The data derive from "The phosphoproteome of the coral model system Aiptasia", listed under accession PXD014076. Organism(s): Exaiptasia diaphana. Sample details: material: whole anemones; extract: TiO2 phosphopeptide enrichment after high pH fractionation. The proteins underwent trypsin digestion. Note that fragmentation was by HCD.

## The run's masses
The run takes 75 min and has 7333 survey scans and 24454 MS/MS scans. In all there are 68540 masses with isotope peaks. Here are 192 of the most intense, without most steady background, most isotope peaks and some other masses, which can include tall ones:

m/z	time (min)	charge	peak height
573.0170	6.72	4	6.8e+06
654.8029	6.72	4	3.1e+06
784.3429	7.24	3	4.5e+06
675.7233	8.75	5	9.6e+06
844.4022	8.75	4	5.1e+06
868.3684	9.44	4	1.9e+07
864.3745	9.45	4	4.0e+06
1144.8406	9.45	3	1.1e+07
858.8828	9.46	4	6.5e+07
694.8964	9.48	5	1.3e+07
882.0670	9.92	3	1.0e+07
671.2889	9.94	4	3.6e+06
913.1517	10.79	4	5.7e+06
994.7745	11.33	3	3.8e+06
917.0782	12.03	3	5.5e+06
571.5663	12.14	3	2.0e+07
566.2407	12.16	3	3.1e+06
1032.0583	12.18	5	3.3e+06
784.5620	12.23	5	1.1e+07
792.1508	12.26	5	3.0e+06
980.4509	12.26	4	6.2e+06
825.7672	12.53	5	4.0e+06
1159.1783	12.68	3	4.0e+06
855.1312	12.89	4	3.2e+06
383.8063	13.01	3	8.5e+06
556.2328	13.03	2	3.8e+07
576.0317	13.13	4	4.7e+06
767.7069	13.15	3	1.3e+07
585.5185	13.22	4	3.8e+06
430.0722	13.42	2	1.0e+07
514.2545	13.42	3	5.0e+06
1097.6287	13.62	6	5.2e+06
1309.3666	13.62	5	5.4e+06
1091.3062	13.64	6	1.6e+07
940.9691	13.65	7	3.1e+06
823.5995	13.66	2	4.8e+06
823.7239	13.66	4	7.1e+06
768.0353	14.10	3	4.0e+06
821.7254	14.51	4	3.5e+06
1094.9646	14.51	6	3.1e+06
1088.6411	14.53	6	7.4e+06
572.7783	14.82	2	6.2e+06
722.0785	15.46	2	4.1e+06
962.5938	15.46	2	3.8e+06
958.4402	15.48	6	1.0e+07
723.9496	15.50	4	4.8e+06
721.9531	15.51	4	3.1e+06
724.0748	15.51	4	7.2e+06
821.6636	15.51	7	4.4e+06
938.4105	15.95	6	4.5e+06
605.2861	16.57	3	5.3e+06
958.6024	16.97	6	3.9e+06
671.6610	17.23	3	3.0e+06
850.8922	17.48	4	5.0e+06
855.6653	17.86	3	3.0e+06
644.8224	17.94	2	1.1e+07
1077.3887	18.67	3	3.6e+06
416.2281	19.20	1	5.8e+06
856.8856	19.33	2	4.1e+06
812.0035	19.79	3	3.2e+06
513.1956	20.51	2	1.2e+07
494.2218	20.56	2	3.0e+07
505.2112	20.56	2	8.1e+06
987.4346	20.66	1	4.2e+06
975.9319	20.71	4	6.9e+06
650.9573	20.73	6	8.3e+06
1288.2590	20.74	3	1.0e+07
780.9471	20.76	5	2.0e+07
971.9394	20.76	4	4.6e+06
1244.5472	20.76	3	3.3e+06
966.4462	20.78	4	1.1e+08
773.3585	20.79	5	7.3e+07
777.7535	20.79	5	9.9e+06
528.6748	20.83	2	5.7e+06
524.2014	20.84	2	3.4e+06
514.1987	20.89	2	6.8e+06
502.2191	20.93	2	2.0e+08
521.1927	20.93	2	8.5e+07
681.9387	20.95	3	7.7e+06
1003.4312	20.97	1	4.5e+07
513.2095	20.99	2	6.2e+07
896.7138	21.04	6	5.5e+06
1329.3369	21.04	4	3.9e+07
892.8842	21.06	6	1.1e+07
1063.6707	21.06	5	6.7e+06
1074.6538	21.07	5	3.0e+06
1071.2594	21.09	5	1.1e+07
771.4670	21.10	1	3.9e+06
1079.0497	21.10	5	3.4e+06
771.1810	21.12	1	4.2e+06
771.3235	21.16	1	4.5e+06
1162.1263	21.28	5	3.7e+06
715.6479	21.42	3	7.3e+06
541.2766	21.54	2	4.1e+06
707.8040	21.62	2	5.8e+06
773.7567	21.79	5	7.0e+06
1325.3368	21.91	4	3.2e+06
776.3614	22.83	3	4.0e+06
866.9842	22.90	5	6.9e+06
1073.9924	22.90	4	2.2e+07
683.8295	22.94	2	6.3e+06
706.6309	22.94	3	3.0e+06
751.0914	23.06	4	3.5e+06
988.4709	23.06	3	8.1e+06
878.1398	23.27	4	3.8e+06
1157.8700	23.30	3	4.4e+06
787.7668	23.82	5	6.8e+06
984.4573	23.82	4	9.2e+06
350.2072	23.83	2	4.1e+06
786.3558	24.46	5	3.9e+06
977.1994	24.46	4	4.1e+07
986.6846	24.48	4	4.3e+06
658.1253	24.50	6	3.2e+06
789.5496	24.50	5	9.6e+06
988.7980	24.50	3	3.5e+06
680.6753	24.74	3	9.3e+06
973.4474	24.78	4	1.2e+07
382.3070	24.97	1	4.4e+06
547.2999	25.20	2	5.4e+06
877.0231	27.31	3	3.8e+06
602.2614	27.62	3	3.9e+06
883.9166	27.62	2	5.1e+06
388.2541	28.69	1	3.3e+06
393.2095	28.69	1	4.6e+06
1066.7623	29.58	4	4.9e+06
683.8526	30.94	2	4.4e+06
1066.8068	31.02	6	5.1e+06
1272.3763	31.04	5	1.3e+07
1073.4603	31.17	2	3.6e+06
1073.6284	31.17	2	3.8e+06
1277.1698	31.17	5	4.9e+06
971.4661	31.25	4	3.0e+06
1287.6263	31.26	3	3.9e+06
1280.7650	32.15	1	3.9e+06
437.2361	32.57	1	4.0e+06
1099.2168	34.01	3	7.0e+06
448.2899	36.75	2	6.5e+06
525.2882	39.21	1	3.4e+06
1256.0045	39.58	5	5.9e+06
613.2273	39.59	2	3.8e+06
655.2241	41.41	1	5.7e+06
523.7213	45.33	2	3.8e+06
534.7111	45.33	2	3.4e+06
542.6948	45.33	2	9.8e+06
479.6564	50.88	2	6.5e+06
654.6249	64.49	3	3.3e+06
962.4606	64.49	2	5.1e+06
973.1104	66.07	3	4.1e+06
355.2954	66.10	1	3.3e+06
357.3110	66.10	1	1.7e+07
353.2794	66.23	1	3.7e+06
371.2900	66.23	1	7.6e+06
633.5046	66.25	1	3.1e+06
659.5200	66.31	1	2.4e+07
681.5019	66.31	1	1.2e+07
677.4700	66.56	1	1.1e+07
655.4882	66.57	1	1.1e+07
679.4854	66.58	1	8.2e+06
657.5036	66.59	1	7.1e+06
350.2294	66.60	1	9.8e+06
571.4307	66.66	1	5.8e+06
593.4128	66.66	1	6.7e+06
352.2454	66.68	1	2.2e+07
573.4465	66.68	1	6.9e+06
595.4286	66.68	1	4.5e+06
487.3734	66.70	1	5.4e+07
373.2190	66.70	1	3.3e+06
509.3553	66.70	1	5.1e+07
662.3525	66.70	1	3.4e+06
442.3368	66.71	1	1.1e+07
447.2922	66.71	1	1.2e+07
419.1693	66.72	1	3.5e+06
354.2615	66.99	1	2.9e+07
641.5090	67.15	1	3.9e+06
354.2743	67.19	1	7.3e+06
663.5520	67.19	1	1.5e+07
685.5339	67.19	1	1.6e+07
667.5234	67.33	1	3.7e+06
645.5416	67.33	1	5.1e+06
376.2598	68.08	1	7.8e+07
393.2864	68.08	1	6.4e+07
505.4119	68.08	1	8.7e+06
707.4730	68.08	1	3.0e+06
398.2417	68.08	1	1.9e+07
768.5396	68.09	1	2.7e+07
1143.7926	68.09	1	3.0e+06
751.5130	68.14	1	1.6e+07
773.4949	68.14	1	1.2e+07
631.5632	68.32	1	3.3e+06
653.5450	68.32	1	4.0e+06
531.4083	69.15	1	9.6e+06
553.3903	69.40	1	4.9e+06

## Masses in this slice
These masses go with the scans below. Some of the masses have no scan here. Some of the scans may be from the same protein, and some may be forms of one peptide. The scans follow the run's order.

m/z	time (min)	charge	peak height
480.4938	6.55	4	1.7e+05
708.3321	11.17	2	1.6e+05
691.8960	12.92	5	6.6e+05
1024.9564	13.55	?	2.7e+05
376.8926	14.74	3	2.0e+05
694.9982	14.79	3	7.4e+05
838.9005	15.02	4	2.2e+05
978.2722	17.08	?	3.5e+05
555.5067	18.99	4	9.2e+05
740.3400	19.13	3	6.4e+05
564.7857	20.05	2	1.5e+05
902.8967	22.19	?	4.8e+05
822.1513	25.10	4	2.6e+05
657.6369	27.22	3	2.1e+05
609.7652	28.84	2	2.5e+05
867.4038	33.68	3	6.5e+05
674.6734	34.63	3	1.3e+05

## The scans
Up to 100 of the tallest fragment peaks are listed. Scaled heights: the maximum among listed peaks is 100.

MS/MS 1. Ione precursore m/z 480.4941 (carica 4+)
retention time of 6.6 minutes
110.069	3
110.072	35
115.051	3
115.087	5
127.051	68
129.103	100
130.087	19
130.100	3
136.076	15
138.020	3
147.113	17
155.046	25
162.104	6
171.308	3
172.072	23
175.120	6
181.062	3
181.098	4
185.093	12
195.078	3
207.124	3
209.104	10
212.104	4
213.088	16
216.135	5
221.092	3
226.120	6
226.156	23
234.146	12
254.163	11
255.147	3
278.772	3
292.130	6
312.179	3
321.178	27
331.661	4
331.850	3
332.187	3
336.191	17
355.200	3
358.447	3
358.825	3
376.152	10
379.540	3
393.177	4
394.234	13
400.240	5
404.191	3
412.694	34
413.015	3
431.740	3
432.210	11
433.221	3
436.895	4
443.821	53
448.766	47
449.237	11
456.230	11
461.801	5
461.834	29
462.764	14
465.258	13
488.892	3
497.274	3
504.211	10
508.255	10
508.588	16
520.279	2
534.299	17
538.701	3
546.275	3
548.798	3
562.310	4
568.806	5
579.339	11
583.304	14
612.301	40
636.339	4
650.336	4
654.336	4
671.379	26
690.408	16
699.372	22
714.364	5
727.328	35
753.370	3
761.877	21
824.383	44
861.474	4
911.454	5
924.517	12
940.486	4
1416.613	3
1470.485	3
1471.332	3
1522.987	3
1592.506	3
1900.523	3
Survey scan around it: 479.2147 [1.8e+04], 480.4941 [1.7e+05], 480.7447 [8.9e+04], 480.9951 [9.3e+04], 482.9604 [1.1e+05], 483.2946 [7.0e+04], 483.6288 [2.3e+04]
Matches: {"GNPKPRPNPHPDYQSSK": 0.99}
From: non-specific serine/threonine protein kinase (A0A913YCT5)
Fragment ions: y_1-H2O 129.103; y_7 824.383; y_5 612.301; y_6 727.328; H immonium 110.072; y_7 2+ 412.694; y_3 321.178; b_2-NH3 155.046; b_2 172.072; internal PRPNPH 699.372; y_13 2+ 761.877; y_1-NH3 130.087; y_1 147.113; internal PKPRPN 690.408; y_13 3+ isotope 508.588; Y immonium 136.076; y_15 3+ 583.304; internal PRPN 465.258; y_2 234.146; y_4-NH3 432.210; y_4 449.237; y_13 3+ 508.255; internal PDY 376.152; internal PDYQ 504.211; y_2-H2O 216.135; internal PRPNP 562.310; b_12 2+ 654.336; b_8 861.474; y_13-NH3 2+ 753.370

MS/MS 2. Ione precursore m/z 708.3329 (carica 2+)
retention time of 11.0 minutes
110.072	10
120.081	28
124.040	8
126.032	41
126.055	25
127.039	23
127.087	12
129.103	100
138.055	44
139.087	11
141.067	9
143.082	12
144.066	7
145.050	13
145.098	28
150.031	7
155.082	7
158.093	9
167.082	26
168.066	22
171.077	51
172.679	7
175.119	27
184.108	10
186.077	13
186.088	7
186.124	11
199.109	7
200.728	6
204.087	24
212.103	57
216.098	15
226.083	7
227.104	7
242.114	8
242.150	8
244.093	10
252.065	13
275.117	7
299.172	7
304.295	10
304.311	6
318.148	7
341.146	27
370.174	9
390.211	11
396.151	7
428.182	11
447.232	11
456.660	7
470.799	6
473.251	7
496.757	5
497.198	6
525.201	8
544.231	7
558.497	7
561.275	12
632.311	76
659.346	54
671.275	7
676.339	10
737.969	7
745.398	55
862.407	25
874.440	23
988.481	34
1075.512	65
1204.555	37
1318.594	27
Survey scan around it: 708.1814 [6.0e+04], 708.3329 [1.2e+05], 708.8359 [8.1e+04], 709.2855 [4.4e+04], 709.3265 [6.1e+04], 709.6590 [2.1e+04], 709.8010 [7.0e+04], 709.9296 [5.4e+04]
Matches: {"PNESNEIANANSR": 0.99}
From: Ribosomal protein L19 (A0A913XCG0)
Fragment ions: y_6 632.311; y_10 1075.512; b_2 212.103; y_7 745.398; y_11 1204.555; y_9 988.481; b_3 341.146; y_1 175.119; y_12 1318.594; y_8 874.440; y_5 561.275; y_4 447.232; b_4 428.182; a_2 184.108; y_1-NH3 158.093; b_5-NH3 525.201; internal IAN 299.172

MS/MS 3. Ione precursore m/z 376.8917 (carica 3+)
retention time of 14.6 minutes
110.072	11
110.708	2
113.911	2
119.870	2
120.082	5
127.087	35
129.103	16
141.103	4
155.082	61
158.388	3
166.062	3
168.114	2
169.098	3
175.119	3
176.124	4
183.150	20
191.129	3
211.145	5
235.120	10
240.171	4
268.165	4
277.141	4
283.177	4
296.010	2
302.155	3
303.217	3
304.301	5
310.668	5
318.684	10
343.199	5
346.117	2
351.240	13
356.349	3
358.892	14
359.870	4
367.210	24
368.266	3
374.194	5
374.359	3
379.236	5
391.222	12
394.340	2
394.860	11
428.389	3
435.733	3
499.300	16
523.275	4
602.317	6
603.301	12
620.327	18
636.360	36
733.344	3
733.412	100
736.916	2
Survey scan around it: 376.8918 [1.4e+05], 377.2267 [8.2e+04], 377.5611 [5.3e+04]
Matches: {"KGPIPHRPNL": 0.99}
From: Alpha-endosulfine (A0A913XP17)
Fragment ions: y_6 733.412; y_5 636.360; y_6 2+ 367.210; y_4 499.300; internal PHR 391.222; H immonium 110.072; y_5 2+ 318.684; internal PHRPN 602.317; b_4-NH3 379.236; y_3 343.199; internal GPI 268.165; b_3 283.177; b_2-NH3 169.098; b_2-H2O 168.114

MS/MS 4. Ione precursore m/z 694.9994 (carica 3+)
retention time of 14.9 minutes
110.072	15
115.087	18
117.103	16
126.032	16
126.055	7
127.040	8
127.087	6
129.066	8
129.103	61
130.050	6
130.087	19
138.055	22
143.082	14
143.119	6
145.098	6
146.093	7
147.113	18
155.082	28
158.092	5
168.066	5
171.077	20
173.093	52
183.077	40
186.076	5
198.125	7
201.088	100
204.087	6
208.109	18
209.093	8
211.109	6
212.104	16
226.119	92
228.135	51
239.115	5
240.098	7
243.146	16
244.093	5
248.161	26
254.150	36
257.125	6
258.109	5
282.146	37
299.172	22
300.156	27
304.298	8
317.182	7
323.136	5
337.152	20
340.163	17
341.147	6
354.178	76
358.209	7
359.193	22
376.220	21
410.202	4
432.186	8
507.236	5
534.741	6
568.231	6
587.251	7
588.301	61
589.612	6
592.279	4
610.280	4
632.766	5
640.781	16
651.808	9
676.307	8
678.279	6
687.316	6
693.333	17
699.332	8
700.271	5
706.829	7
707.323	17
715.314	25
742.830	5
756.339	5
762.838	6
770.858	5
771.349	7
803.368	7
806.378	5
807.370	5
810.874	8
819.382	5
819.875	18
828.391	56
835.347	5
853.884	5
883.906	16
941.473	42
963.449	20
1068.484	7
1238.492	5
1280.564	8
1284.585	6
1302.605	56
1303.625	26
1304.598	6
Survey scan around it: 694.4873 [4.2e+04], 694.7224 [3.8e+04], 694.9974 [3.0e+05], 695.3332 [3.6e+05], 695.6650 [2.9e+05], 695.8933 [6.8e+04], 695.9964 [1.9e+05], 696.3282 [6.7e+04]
Matches: unidentified

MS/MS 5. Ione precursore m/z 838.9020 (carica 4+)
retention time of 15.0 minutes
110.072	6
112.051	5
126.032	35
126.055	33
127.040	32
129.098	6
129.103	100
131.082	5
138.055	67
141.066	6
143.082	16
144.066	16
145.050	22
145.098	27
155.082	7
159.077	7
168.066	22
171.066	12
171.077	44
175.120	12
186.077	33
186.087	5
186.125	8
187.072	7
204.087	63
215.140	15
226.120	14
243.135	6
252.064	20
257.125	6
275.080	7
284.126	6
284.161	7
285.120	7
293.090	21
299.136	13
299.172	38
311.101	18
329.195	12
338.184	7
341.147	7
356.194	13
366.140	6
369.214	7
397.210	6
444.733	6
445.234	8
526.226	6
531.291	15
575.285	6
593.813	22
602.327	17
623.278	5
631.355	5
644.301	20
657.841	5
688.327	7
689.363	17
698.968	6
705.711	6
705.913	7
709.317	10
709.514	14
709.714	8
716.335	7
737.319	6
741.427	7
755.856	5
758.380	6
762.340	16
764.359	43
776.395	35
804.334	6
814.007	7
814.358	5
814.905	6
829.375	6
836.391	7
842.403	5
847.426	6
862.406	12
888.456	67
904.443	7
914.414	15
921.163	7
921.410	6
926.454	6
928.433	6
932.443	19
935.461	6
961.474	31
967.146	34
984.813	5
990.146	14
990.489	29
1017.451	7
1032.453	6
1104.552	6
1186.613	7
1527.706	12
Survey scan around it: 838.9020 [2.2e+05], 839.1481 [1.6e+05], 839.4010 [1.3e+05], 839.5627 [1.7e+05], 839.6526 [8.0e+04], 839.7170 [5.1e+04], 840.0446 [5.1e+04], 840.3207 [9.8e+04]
Matches: {"SAKS[+79.9663]PPSRNGGAAYRPPVASTGGGSGGASSAGAQQK picked at isotope +1": 0.50, "S[+79.9663]AKSPPSRNGGAAYRPPVASTGGGSGGASSAGAQQK picked at isotope +1": 0.20}
The fragments leave the site open.
From: Microtubule-associated protein RP/EB family member 1 (A0A913XAP4), if the peptide is right
Fragment ions for the first candidate: y_1-H2O 129.103; y_8 776.395; y_11 961.474; y_6 602.327; y_7 689.363; y_5 531.291; b_4-H3PO4 356.194; b_2 159.077; y_10 904.443; y_9 847.426; b_2-H2O 141.066; y_8-H2O 758.380; a_2 131.082

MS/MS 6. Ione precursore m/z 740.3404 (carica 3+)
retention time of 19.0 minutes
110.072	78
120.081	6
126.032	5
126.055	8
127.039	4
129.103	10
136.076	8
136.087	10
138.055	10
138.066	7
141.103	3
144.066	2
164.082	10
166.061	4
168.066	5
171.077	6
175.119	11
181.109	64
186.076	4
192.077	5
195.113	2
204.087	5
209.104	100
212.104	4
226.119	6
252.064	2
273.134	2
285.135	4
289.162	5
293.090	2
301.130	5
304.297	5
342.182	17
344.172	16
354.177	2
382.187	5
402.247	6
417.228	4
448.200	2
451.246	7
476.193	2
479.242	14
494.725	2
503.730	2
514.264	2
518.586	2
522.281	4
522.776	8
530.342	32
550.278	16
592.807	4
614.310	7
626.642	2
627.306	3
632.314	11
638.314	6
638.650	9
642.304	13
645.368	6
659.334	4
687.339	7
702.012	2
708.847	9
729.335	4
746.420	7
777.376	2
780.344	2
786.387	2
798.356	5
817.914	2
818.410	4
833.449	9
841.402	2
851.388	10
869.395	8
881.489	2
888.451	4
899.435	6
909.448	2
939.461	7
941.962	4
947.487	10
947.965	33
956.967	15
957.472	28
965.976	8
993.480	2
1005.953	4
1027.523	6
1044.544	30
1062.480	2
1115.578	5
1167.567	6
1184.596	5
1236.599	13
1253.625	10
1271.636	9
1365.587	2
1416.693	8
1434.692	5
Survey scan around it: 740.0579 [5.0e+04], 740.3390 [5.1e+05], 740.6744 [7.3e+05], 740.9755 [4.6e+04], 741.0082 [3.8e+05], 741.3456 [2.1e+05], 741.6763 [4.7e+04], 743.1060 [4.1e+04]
Matches: {"HAPPFHYSS[+79.9663]APNSTDKLNR": 0.95}
From: protein-tyrosine-phosphatase (A0A913YBD9)
Fragment ions: b_2 209.104; H immonium 110.072; a_2 181.109; y_4 530.342; y_9 1044.544; y_17-H3PO4 2+ isotope 957.472; internal PPF 342.182; b_6 2+ 344.172; b_5 550.278; y_17-H3PO4 2+ 956.967; internal PPFH 479.242; internal PPFHY 642.304; y_1 175.119; y_8 947.487; y_7 833.449; y_12-H3PO4 1271.636; y_9 2+ 522.776; Y immonium 136.076; b_6 687.339; y_6 746.420; y_3 402.247; y_5 645.368; y_9-NH3 1027.523; F immonium 120.081; y_10 1115.578; internal PFH 382.187; y_13-H3PO4 1434.692; y_2 289.162; y_11-H3PO4 1184.596; internal HY 301.130; internal PPFHYS 729.335; internal PN 212.104; y_7 2+ 417.228; internal FH 285.135; y_11-H3PO4 2+ 592.807; a_5 522.281; y_17 2+ 1005.953; b_9-H3PO4 2+ 503.730; internal PP 195.113; internal HY-CO 273.134; y_9-NH3 2+ 514.264; y_14-H3PO4 2+ 786.387; internal FHY 448.200

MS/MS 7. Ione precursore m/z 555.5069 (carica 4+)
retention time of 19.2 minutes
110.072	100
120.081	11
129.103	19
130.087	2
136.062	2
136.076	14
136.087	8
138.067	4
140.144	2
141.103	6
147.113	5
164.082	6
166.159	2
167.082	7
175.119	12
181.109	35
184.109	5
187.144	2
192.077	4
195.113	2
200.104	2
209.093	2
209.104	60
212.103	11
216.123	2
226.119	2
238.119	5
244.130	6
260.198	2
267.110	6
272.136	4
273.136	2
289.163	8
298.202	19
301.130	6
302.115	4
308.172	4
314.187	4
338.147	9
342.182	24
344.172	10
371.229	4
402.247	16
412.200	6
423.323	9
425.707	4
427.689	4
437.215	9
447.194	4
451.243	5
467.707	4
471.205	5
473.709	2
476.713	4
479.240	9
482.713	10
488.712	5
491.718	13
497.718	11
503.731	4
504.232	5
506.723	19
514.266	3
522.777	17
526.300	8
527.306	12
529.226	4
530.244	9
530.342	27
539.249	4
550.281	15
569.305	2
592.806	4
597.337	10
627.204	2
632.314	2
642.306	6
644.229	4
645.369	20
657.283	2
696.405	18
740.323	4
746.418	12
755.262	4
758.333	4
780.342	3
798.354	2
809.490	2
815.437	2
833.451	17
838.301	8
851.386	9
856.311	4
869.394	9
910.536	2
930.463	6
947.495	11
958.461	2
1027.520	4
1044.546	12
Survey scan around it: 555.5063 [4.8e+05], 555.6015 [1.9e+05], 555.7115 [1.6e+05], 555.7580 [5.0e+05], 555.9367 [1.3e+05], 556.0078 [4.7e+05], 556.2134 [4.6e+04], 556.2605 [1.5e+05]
Same neutral mass as scan 6, in a different charge state and at about the same time. The peaks in common include scan 6's y_3, y_4, y_5, y_6, y_7, y_8, y_9 and y_9 2+.
Matches: {"HAPPFHYSS[+79.9663]APNSTDKLNR": 0.80, "HAPPFHYS[+79.9663]SAPNSTDKLNR": 0.15}
The fragments leave the site open.
From: protein-tyrosine-phosphatase (A0A913YBD9)
Fragment ions for the first candidate: H immonium 110.072; b_2 209.104; a_2 181.109; y_4 530.342; internal PPF 342.182; y_5 645.369; y_7 833.451; y_9 2+ 522.777; y_3 402.247; b_5 550.281; Y immonium 136.076; y_1 175.119; y_6 746.418; y_9 1044.546; y_8 947.495; internal PN 212.103; F immonium 120.081; b_6 2+ 344.172; internal PPFH 479.240; y_2 289.163; internal DK 244.130; internal HY 301.130; y_8-NH3 930.463; internal PPFHY 642.306; internal PN-CO 184.109; b_9-H3PO4 2+ isotope 504.232; y_5-H2O 2+ 314.187; b_9-H3PO4 2+ 503.731; y_9-NH3 1027.520; b_7 2+ 425.707; y_11-H3PO4 2+ 592.806; y_2-NH3 272.136; b_10-H3PO4 2+ 539.249; y_13-NH3 2+ 758.333; y_9-NH3 2+ 514.266; internal HY-CO 273.136; internal PP 195.113; y_7-H2O 815.437

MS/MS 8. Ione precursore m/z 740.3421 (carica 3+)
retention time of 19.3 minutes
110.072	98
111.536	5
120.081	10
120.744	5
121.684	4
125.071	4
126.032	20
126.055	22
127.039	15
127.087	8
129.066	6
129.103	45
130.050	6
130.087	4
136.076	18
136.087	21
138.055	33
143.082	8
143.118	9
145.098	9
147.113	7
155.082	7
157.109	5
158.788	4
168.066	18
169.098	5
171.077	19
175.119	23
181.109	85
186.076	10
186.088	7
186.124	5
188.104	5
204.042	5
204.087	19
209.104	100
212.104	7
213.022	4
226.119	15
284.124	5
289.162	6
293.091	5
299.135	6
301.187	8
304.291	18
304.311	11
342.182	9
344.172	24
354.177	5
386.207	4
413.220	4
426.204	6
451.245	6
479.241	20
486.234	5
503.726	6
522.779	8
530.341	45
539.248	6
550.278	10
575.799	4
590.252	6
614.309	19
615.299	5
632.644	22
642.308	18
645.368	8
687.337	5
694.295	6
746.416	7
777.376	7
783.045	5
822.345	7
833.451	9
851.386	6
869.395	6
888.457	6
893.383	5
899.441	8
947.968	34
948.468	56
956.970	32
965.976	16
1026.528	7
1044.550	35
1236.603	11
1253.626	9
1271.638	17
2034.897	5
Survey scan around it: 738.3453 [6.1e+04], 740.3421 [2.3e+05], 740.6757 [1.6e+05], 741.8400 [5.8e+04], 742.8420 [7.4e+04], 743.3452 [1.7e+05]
The same precursor as scan 6 and at about the same time. The peaks in common include scan 6's y_1, y_2, y_4, y_5, y_6, y_7, y_9 and y_9 2+.
Matches: {"HAPPFHYSS[+79.9663]APNSTDKLNR": 0.60, "HAPPFHYS[+79.9663]SAPNSTDKLNR": 0.40}
The fragments leave the site open.
From: protein-tyrosine-phosphatase (A0A913YBD9)
Fragment ions for the first candidate: b_2 209.104; H immonium 110.072; a_2 181.109; y_4 530.341; y_9 1044.550; y_17-H3PO4 2+ 956.970; b_6 2+ 344.172; y_1 175.119; internal PPFH 479.241; internal PPFHY 642.308; Y immonium 136.076; y_12-H3PO4 1271.638; F immonium 120.081; b_5 550.278; y_7 833.451; internal PPF 342.182; y_9 2+ 522.779; y_5 645.368; internal PN 212.104; y_6 746.416; y_9-H2O 1026.528; b_10-H3PO4 2+ 539.248; b_9-H3PO4 2+ 503.726; y_2 289.162; internal PNS 299.135; b_6 687.337; y_1-H2O 157.109; internal AP 169.098; internal APPF 413.220

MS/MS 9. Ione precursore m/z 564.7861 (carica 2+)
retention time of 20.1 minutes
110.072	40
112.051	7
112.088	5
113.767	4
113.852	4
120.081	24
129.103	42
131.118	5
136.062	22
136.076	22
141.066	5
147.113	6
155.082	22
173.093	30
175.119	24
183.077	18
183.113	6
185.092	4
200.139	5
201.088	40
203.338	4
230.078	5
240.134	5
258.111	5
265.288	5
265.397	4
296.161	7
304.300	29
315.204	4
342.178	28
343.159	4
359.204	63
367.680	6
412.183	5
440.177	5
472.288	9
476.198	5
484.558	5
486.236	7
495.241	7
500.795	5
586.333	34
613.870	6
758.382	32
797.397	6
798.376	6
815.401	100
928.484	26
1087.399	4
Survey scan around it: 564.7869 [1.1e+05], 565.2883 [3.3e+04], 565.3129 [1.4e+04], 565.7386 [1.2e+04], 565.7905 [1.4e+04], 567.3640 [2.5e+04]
Matches: {"EALGGDNLPSR": 0.99}
From: Receptor protein-tyrosine kinase (A0A913X049)
Fragment ions: y_8 815.401; y_3 359.204; b_2 201.088; y_5 586.333; y_7 758.382; a_2 173.093; y_3-NH3 342.178; y_9 928.484; y_1 175.119; b_2-H2O 183.077; y_4 472.288; b_3-H2O 296.161; y_8-NH3 798.376; y_8-H2O 797.397; internal DN 230.078; R-NH3 immonium 112.088; internal PS 185.092; internal DNL 343.159

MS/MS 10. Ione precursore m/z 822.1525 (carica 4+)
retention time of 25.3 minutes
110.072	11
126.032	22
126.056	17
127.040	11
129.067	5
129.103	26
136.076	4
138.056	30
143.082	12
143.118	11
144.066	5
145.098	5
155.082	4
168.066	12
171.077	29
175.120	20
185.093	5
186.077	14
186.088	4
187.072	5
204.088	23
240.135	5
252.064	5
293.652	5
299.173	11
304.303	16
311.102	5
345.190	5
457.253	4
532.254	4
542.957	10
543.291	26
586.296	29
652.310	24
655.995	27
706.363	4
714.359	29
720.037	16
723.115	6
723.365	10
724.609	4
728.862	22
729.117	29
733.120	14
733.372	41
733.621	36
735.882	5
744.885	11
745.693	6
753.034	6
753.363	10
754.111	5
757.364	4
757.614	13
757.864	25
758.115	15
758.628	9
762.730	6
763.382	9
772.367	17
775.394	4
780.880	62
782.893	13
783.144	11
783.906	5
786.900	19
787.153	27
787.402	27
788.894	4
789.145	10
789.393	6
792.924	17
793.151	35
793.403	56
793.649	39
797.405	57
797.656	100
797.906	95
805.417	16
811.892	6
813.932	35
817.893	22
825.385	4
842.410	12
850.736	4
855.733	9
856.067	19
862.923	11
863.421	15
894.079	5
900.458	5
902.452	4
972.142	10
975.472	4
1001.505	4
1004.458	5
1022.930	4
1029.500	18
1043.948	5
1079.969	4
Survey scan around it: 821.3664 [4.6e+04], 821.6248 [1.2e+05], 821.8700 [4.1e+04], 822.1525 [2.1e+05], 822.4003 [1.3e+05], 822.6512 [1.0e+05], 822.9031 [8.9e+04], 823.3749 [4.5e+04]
Matches: no peptide assigned

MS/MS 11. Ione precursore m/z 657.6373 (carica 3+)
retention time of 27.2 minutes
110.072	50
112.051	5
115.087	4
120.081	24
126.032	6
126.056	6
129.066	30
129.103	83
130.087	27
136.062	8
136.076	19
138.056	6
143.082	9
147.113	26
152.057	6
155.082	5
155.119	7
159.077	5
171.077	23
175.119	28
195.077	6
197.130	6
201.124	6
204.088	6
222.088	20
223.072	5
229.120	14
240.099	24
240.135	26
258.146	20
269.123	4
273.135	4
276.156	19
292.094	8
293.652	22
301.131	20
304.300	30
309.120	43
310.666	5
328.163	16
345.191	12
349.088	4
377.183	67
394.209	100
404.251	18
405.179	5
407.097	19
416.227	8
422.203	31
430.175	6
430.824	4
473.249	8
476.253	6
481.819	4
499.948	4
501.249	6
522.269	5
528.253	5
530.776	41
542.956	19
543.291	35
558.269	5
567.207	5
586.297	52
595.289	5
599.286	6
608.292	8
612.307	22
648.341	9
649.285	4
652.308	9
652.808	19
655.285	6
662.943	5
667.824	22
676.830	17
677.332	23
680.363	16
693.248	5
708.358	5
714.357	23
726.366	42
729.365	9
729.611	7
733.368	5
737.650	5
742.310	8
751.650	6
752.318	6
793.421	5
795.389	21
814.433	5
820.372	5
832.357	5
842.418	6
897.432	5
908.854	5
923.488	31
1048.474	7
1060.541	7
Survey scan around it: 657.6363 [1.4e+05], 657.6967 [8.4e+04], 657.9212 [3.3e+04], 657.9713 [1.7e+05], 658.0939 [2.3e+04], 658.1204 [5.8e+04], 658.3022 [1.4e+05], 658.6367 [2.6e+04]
Matches: {"[-17.0265]-QQS[+79.9663]LVEYHKDFEKEK": 0.99}
From: LIM and SH3 domain protein 1 (A0A913XLJ9)
Fragment ions: y_1-H2O 129.103; H immonium 110.072; b_3-H3PO4 309.120; y_11 2+ 726.366; y_8 2+ 530.776; y_7 923.488; b_4-H3PO4 422.203; y_1-NH3 130.087; y_1 147.113; F immonium 120.081; b_2 240.099; y_10 2+ isotope 677.332; y_9 2+ 612.307; y_10-H2O 2+ 667.824; y_6 795.389; b_2-H2O 222.088; y_2-H2O 258.146; Y immonium 136.076; b_3 407.097; y_2 276.156; y_3 404.251; y_10 2+ 676.830; y_5 680.363; y_8 1060.541; internal EYH 430.175; y_12 3+ 522.269; b_2-NH3 223.072; internal EYHK 558.269

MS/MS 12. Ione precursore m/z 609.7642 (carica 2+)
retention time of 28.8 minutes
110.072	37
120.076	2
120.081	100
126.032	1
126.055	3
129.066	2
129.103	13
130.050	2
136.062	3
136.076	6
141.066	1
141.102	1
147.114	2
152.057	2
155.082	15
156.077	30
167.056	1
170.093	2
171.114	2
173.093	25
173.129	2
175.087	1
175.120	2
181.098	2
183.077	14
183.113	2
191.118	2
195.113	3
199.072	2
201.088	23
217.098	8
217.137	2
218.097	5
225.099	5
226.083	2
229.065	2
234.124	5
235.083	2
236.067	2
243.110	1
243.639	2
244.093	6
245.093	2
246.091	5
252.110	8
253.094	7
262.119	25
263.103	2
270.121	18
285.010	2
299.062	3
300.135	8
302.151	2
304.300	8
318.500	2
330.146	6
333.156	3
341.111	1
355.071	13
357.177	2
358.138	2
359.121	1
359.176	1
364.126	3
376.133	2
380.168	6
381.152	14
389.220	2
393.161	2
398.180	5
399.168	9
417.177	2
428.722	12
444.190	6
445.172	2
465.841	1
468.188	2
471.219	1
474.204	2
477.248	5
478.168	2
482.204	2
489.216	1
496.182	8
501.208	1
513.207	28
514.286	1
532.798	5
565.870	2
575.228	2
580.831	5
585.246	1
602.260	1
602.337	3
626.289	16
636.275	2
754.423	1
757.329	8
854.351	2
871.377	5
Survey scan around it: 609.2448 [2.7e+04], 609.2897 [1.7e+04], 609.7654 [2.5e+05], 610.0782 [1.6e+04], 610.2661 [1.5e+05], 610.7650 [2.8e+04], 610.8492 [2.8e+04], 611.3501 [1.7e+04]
Matches: {"EAFNMIDQNH": 0.99}
From: EF-hand domain-containing protein (A0A913XCP3)
Fragment ions: F immonium 120.081; H immonium 110.072; y_1 156.077; y_4 513.207; a_2 173.093; internal FN 262.119; b_2 201.088; y_2 270.121; y_5 626.289; y_3-NH3 381.152; b_2-H2O 183.077; y_4-NH3 496.182; y_6 757.329; y_2-H2O 252.110; y_2-NH3 253.094; b_3-H2O 330.146; internal DQ 244.093; y_3-H2O 380.168; b_4-H2O 444.190; internal NM-CO 218.097; y_3 398.180; internal NM 246.091; y_7 871.377; internal FN-CO 234.124; internal AFN 333.156; b_4-NH3 445.172; y_7-NH3 854.351; internal FNM 393.161; internal DQN 358.138; b_5-H2O 575.228; internal NMID 474.204; internal IDQ 357.177; internal NMI 359.176; internal IDQN 471.219; internal QN 243.110; y_8-NH3 2+ 501.208

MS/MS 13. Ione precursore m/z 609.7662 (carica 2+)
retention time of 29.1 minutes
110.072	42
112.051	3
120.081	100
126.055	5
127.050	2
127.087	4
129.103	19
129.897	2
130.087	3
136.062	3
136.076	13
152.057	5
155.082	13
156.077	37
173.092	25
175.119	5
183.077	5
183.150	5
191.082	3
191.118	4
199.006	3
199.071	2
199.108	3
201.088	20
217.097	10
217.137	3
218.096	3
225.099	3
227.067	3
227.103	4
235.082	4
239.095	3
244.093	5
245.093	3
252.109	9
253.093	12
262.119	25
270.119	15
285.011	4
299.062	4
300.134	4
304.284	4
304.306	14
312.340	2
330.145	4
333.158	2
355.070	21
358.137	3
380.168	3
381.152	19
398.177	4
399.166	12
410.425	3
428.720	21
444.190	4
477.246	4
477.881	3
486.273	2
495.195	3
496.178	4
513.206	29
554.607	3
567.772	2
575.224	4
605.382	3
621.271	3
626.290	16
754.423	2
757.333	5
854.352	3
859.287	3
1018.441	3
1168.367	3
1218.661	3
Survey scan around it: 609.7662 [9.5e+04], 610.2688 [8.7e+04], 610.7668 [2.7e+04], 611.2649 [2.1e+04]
The same precursor as scan 12 and at about the same time. Shared peaks include scan 12's b_2, y_1, y_2, y_3, y_4, y_5 and y_6.
Matches: {"EAFNMIDQNH": 0.99}
From: EF-hand domain-containing protein (A0A913XCP3)
Fragment ions: F immonium 120.081; H immonium 110.072; y_1 156.077; y_4 513.206; internal FN 262.119; a_2 173.092; b_2 201.088; y_3-NH3 381.152; y_5 626.290; y_2 270.119; y_2-NH3 253.093; y_2-H2O 252.109; b_2-H2O 183.077; internal DQ 244.093; y_6 757.333; b_3-H2O 330.145; y_3 398.177; y_4-NH3 496.178; b_4-H2O 444.190; b_5-H2O 575.224; internal DQN 358.137; y_4-H2O 495.195; y_8 1018.441; y_7-NH3 854.352; y_3-H2O 380.168; internal AFN 333.158

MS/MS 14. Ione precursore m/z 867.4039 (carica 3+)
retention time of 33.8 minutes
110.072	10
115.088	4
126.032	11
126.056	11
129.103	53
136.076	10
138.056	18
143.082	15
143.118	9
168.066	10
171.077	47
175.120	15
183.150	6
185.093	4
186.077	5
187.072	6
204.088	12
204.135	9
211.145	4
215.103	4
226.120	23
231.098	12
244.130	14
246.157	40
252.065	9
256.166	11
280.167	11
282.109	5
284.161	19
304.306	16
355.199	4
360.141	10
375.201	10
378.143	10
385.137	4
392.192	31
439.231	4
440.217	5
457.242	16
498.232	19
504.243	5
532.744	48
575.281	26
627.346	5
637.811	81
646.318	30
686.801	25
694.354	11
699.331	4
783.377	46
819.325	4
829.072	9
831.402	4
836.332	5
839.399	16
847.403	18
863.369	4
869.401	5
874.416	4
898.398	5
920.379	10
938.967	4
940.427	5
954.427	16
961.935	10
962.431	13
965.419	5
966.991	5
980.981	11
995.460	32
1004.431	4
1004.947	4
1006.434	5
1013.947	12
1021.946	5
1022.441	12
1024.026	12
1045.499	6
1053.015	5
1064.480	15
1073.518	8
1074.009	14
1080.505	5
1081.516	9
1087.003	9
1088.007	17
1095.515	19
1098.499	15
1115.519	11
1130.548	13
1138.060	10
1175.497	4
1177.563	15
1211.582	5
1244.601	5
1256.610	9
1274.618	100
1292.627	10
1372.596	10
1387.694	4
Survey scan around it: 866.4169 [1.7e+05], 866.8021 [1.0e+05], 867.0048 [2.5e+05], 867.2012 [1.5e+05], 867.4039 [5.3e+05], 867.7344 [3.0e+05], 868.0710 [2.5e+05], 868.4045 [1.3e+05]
Matches: {"VDKNGLEETEIPLS[+79.9663]PDHAAEEAR": 0.99}
From: Tumor protein D52 (A0A913X165)
Fragment ions: y_12-H3PO4 1274.618; y_12-H3PO4 2+ 637.811; y_10-H3PO4 2+ 532.744; y_7 783.377; y_2 246.157; y_9 995.460; y_7 2+ 392.192; y_6 646.318; y_5 575.281; y_12 2+ 686.801; y_9 2+ 498.232; b_4 457.242; y_10-H3PO4 1064.480; y_1 175.120; internal AA 143.082; y_11-H3PO4 1177.563; b_10-NH3 1098.499; internal DK 244.130; internal ET 231.098; b_10 1115.519; y_13-H3PO4 2+ 694.354; internal EET 360.141; y_12 1372.596; H immonium 110.072; internal PLS[+79.9663] 378.143; y_3 375.201; internal IP-CO 183.150; y_8 898.398; y_4 504.243; b_4-NH3 440.217; b_11-NH3 1211.582; b_6 627.346; internal IP 211.145; b_4-H2O 439.231; b_18-NH3 2+ 1004.947; y_13-H3PO4 1387.694; b_2 215.103; internal AA-CO 115.088

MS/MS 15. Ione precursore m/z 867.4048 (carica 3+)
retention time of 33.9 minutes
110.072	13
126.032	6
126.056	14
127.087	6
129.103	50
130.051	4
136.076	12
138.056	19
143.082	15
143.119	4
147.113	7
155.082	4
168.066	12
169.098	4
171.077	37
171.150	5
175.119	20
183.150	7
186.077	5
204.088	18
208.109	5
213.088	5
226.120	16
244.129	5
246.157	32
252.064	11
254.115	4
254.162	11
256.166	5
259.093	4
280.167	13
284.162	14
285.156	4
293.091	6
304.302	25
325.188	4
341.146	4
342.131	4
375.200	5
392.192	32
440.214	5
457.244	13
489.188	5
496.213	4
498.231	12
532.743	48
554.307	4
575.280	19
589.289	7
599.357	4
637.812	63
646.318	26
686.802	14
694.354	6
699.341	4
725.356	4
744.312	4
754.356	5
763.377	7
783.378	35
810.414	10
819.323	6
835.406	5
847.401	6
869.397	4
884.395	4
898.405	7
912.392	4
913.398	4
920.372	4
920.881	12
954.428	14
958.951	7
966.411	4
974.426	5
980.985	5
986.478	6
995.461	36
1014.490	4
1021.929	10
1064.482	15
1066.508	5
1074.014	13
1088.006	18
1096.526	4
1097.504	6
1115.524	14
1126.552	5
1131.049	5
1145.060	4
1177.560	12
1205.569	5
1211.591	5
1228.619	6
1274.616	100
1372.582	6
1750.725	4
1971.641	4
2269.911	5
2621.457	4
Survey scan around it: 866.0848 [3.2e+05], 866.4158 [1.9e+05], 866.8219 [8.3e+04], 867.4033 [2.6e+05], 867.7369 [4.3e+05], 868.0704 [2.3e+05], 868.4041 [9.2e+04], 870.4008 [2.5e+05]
Same precursor as scan 14 and at about the same time. Shared peaks include that scan's y_6, y_7, y_7 2+, y_8, y_9, y_9 2+, y_12 and y_12 2+.
Matches: {"VDKNGLEETEIPLS[+79.9663]PDHAAEEAR": 0.99}
From: Tumor protein D52 (A0A913X165)
Fragment ions: y_12-H3PO4 1274.616; y_12-H3PO4 2+ 637.812; y_10-H3PO4 2+ 532.743; y_9 995.461; y_7 783.378; y_2 246.157; y_7 2+ 392.192; y_6 646.318; y_1 175.119; y_5 575.280; y_10-H3PO4 1064.482; internal AA 143.082; y_12 2+ 686.802; b_10 1115.524; b_4 457.244; H immonium 110.072; y_11-H3PO4 1177.560; y_9 2+ 498.231; y_11-H3PO4 2+ 589.289; y_8 898.405; y_13-H3PO4 2+ 694.354; b_11 1228.619; b_9 986.478; y_12 1372.582; b_11-NH3 1211.591; b_4-NH3 440.214; internal DK 244.129; internal PD 213.088; y_3 375.200; internal EETE 489.188; internal NGL 285.156; b_3-H2O 325.188; internal EE 259.093

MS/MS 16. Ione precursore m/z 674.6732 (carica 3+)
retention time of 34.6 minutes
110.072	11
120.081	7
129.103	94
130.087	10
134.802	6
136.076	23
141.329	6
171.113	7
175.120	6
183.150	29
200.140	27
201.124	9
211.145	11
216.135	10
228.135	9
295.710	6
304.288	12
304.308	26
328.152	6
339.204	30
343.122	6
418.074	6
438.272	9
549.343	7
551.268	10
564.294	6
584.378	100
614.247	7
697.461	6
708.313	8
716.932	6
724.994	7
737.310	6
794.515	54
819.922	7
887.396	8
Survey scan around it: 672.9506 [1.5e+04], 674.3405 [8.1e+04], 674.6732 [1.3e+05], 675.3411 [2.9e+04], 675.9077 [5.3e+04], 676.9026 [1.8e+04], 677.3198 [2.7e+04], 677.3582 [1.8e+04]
Matches: {"KSPS[+79.9663]KDEDM[+15.9949]LPLPLQVK picked at isotope +1": 0.55, "KS[+79.9663]PSKDEDM[+15.9949]LPLPLQVK picked at isotope +1": 0.25, "KSP[+15.9949]S[+79.9663]KDEDMLPLPLQVK picked at isotope +1": 0.10}
The fragments leave the site open.
From: Unconventional myosin-Va-like (A0A913YHI3)
Fragment ions for the first candidate: y_5 584.378; y_1-H2O 129.103; y_7 794.515; internal PLQ 339.204; b_2 216.135; y_1-NH3 130.087; internal PLQV 438.272; b_10 2+ 614.247; internal PLPLQ 549.343; y_6 697.461

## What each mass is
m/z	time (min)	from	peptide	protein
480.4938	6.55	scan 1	GNPKPRPNPHPDYQSSK	non-specific serine/threonine protein kinase (A0A913YCT5)
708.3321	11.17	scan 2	PNESNEIANANSR	Ribosomal protein L19 (A0A913XCG0)
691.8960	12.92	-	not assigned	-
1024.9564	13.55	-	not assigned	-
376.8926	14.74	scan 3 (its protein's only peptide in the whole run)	KGPIPHRPNL	Alpha-endosulfine (A0A913XP17) (rests on one peptide)
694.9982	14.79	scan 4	not assigned	-
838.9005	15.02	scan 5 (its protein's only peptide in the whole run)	SAKS[+79.9663]PPSRNGGAAYRPPVASTGGGSGGASSAGAQQK picked at isotope +1 (uncertain)	Microtubule-associated protein RP/EB family member 1 (A0A913XAP4), if the peptide is right (rests on one peptide)
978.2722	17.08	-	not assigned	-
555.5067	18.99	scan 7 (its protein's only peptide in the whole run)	HAPPFHYSS[+79.9663]APNSTDKLNR (site uncertain)	protein-tyrosine-phosphatase (A0A913YBD9) (rests on one peptide)
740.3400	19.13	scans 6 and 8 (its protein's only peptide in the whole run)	HAPPFHYSS[+79.9663]APNSTDKLNR	protein-tyrosine-phosphatase (A0A913YBD9) (rests on one peptide)
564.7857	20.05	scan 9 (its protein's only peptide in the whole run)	EALGGDNLPSR	Receptor protein-tyrosine kinase (A0A913X049) (rests on one peptide)
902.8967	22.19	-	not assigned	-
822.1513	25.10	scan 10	not assigned	-
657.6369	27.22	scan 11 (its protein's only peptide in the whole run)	[-17.0265]-QQS[+79.9663]LVEYHKDFEKEK	LIM and SH3 domain protein 1 (A0A913XLJ9) (rests on one peptide)
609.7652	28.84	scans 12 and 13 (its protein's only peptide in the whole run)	EAFNMIDQNH	EF-hand domain-containing protein (A0A913XCP3) (rests on one peptide)
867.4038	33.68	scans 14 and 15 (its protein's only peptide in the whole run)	VDKNGLEETEIPLS[+79.9663]PDHAAEEAR	Tumor protein D52 (A0A913X165) (rests on one peptide)
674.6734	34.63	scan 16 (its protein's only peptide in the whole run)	KSPS[+79.9663]KDEDM[+15.9949]LPLPLQVK picked at isotope +1 (site uncertain)	Unconventional myosin-Va-like (A0A913YHI3) (rests on one peptide)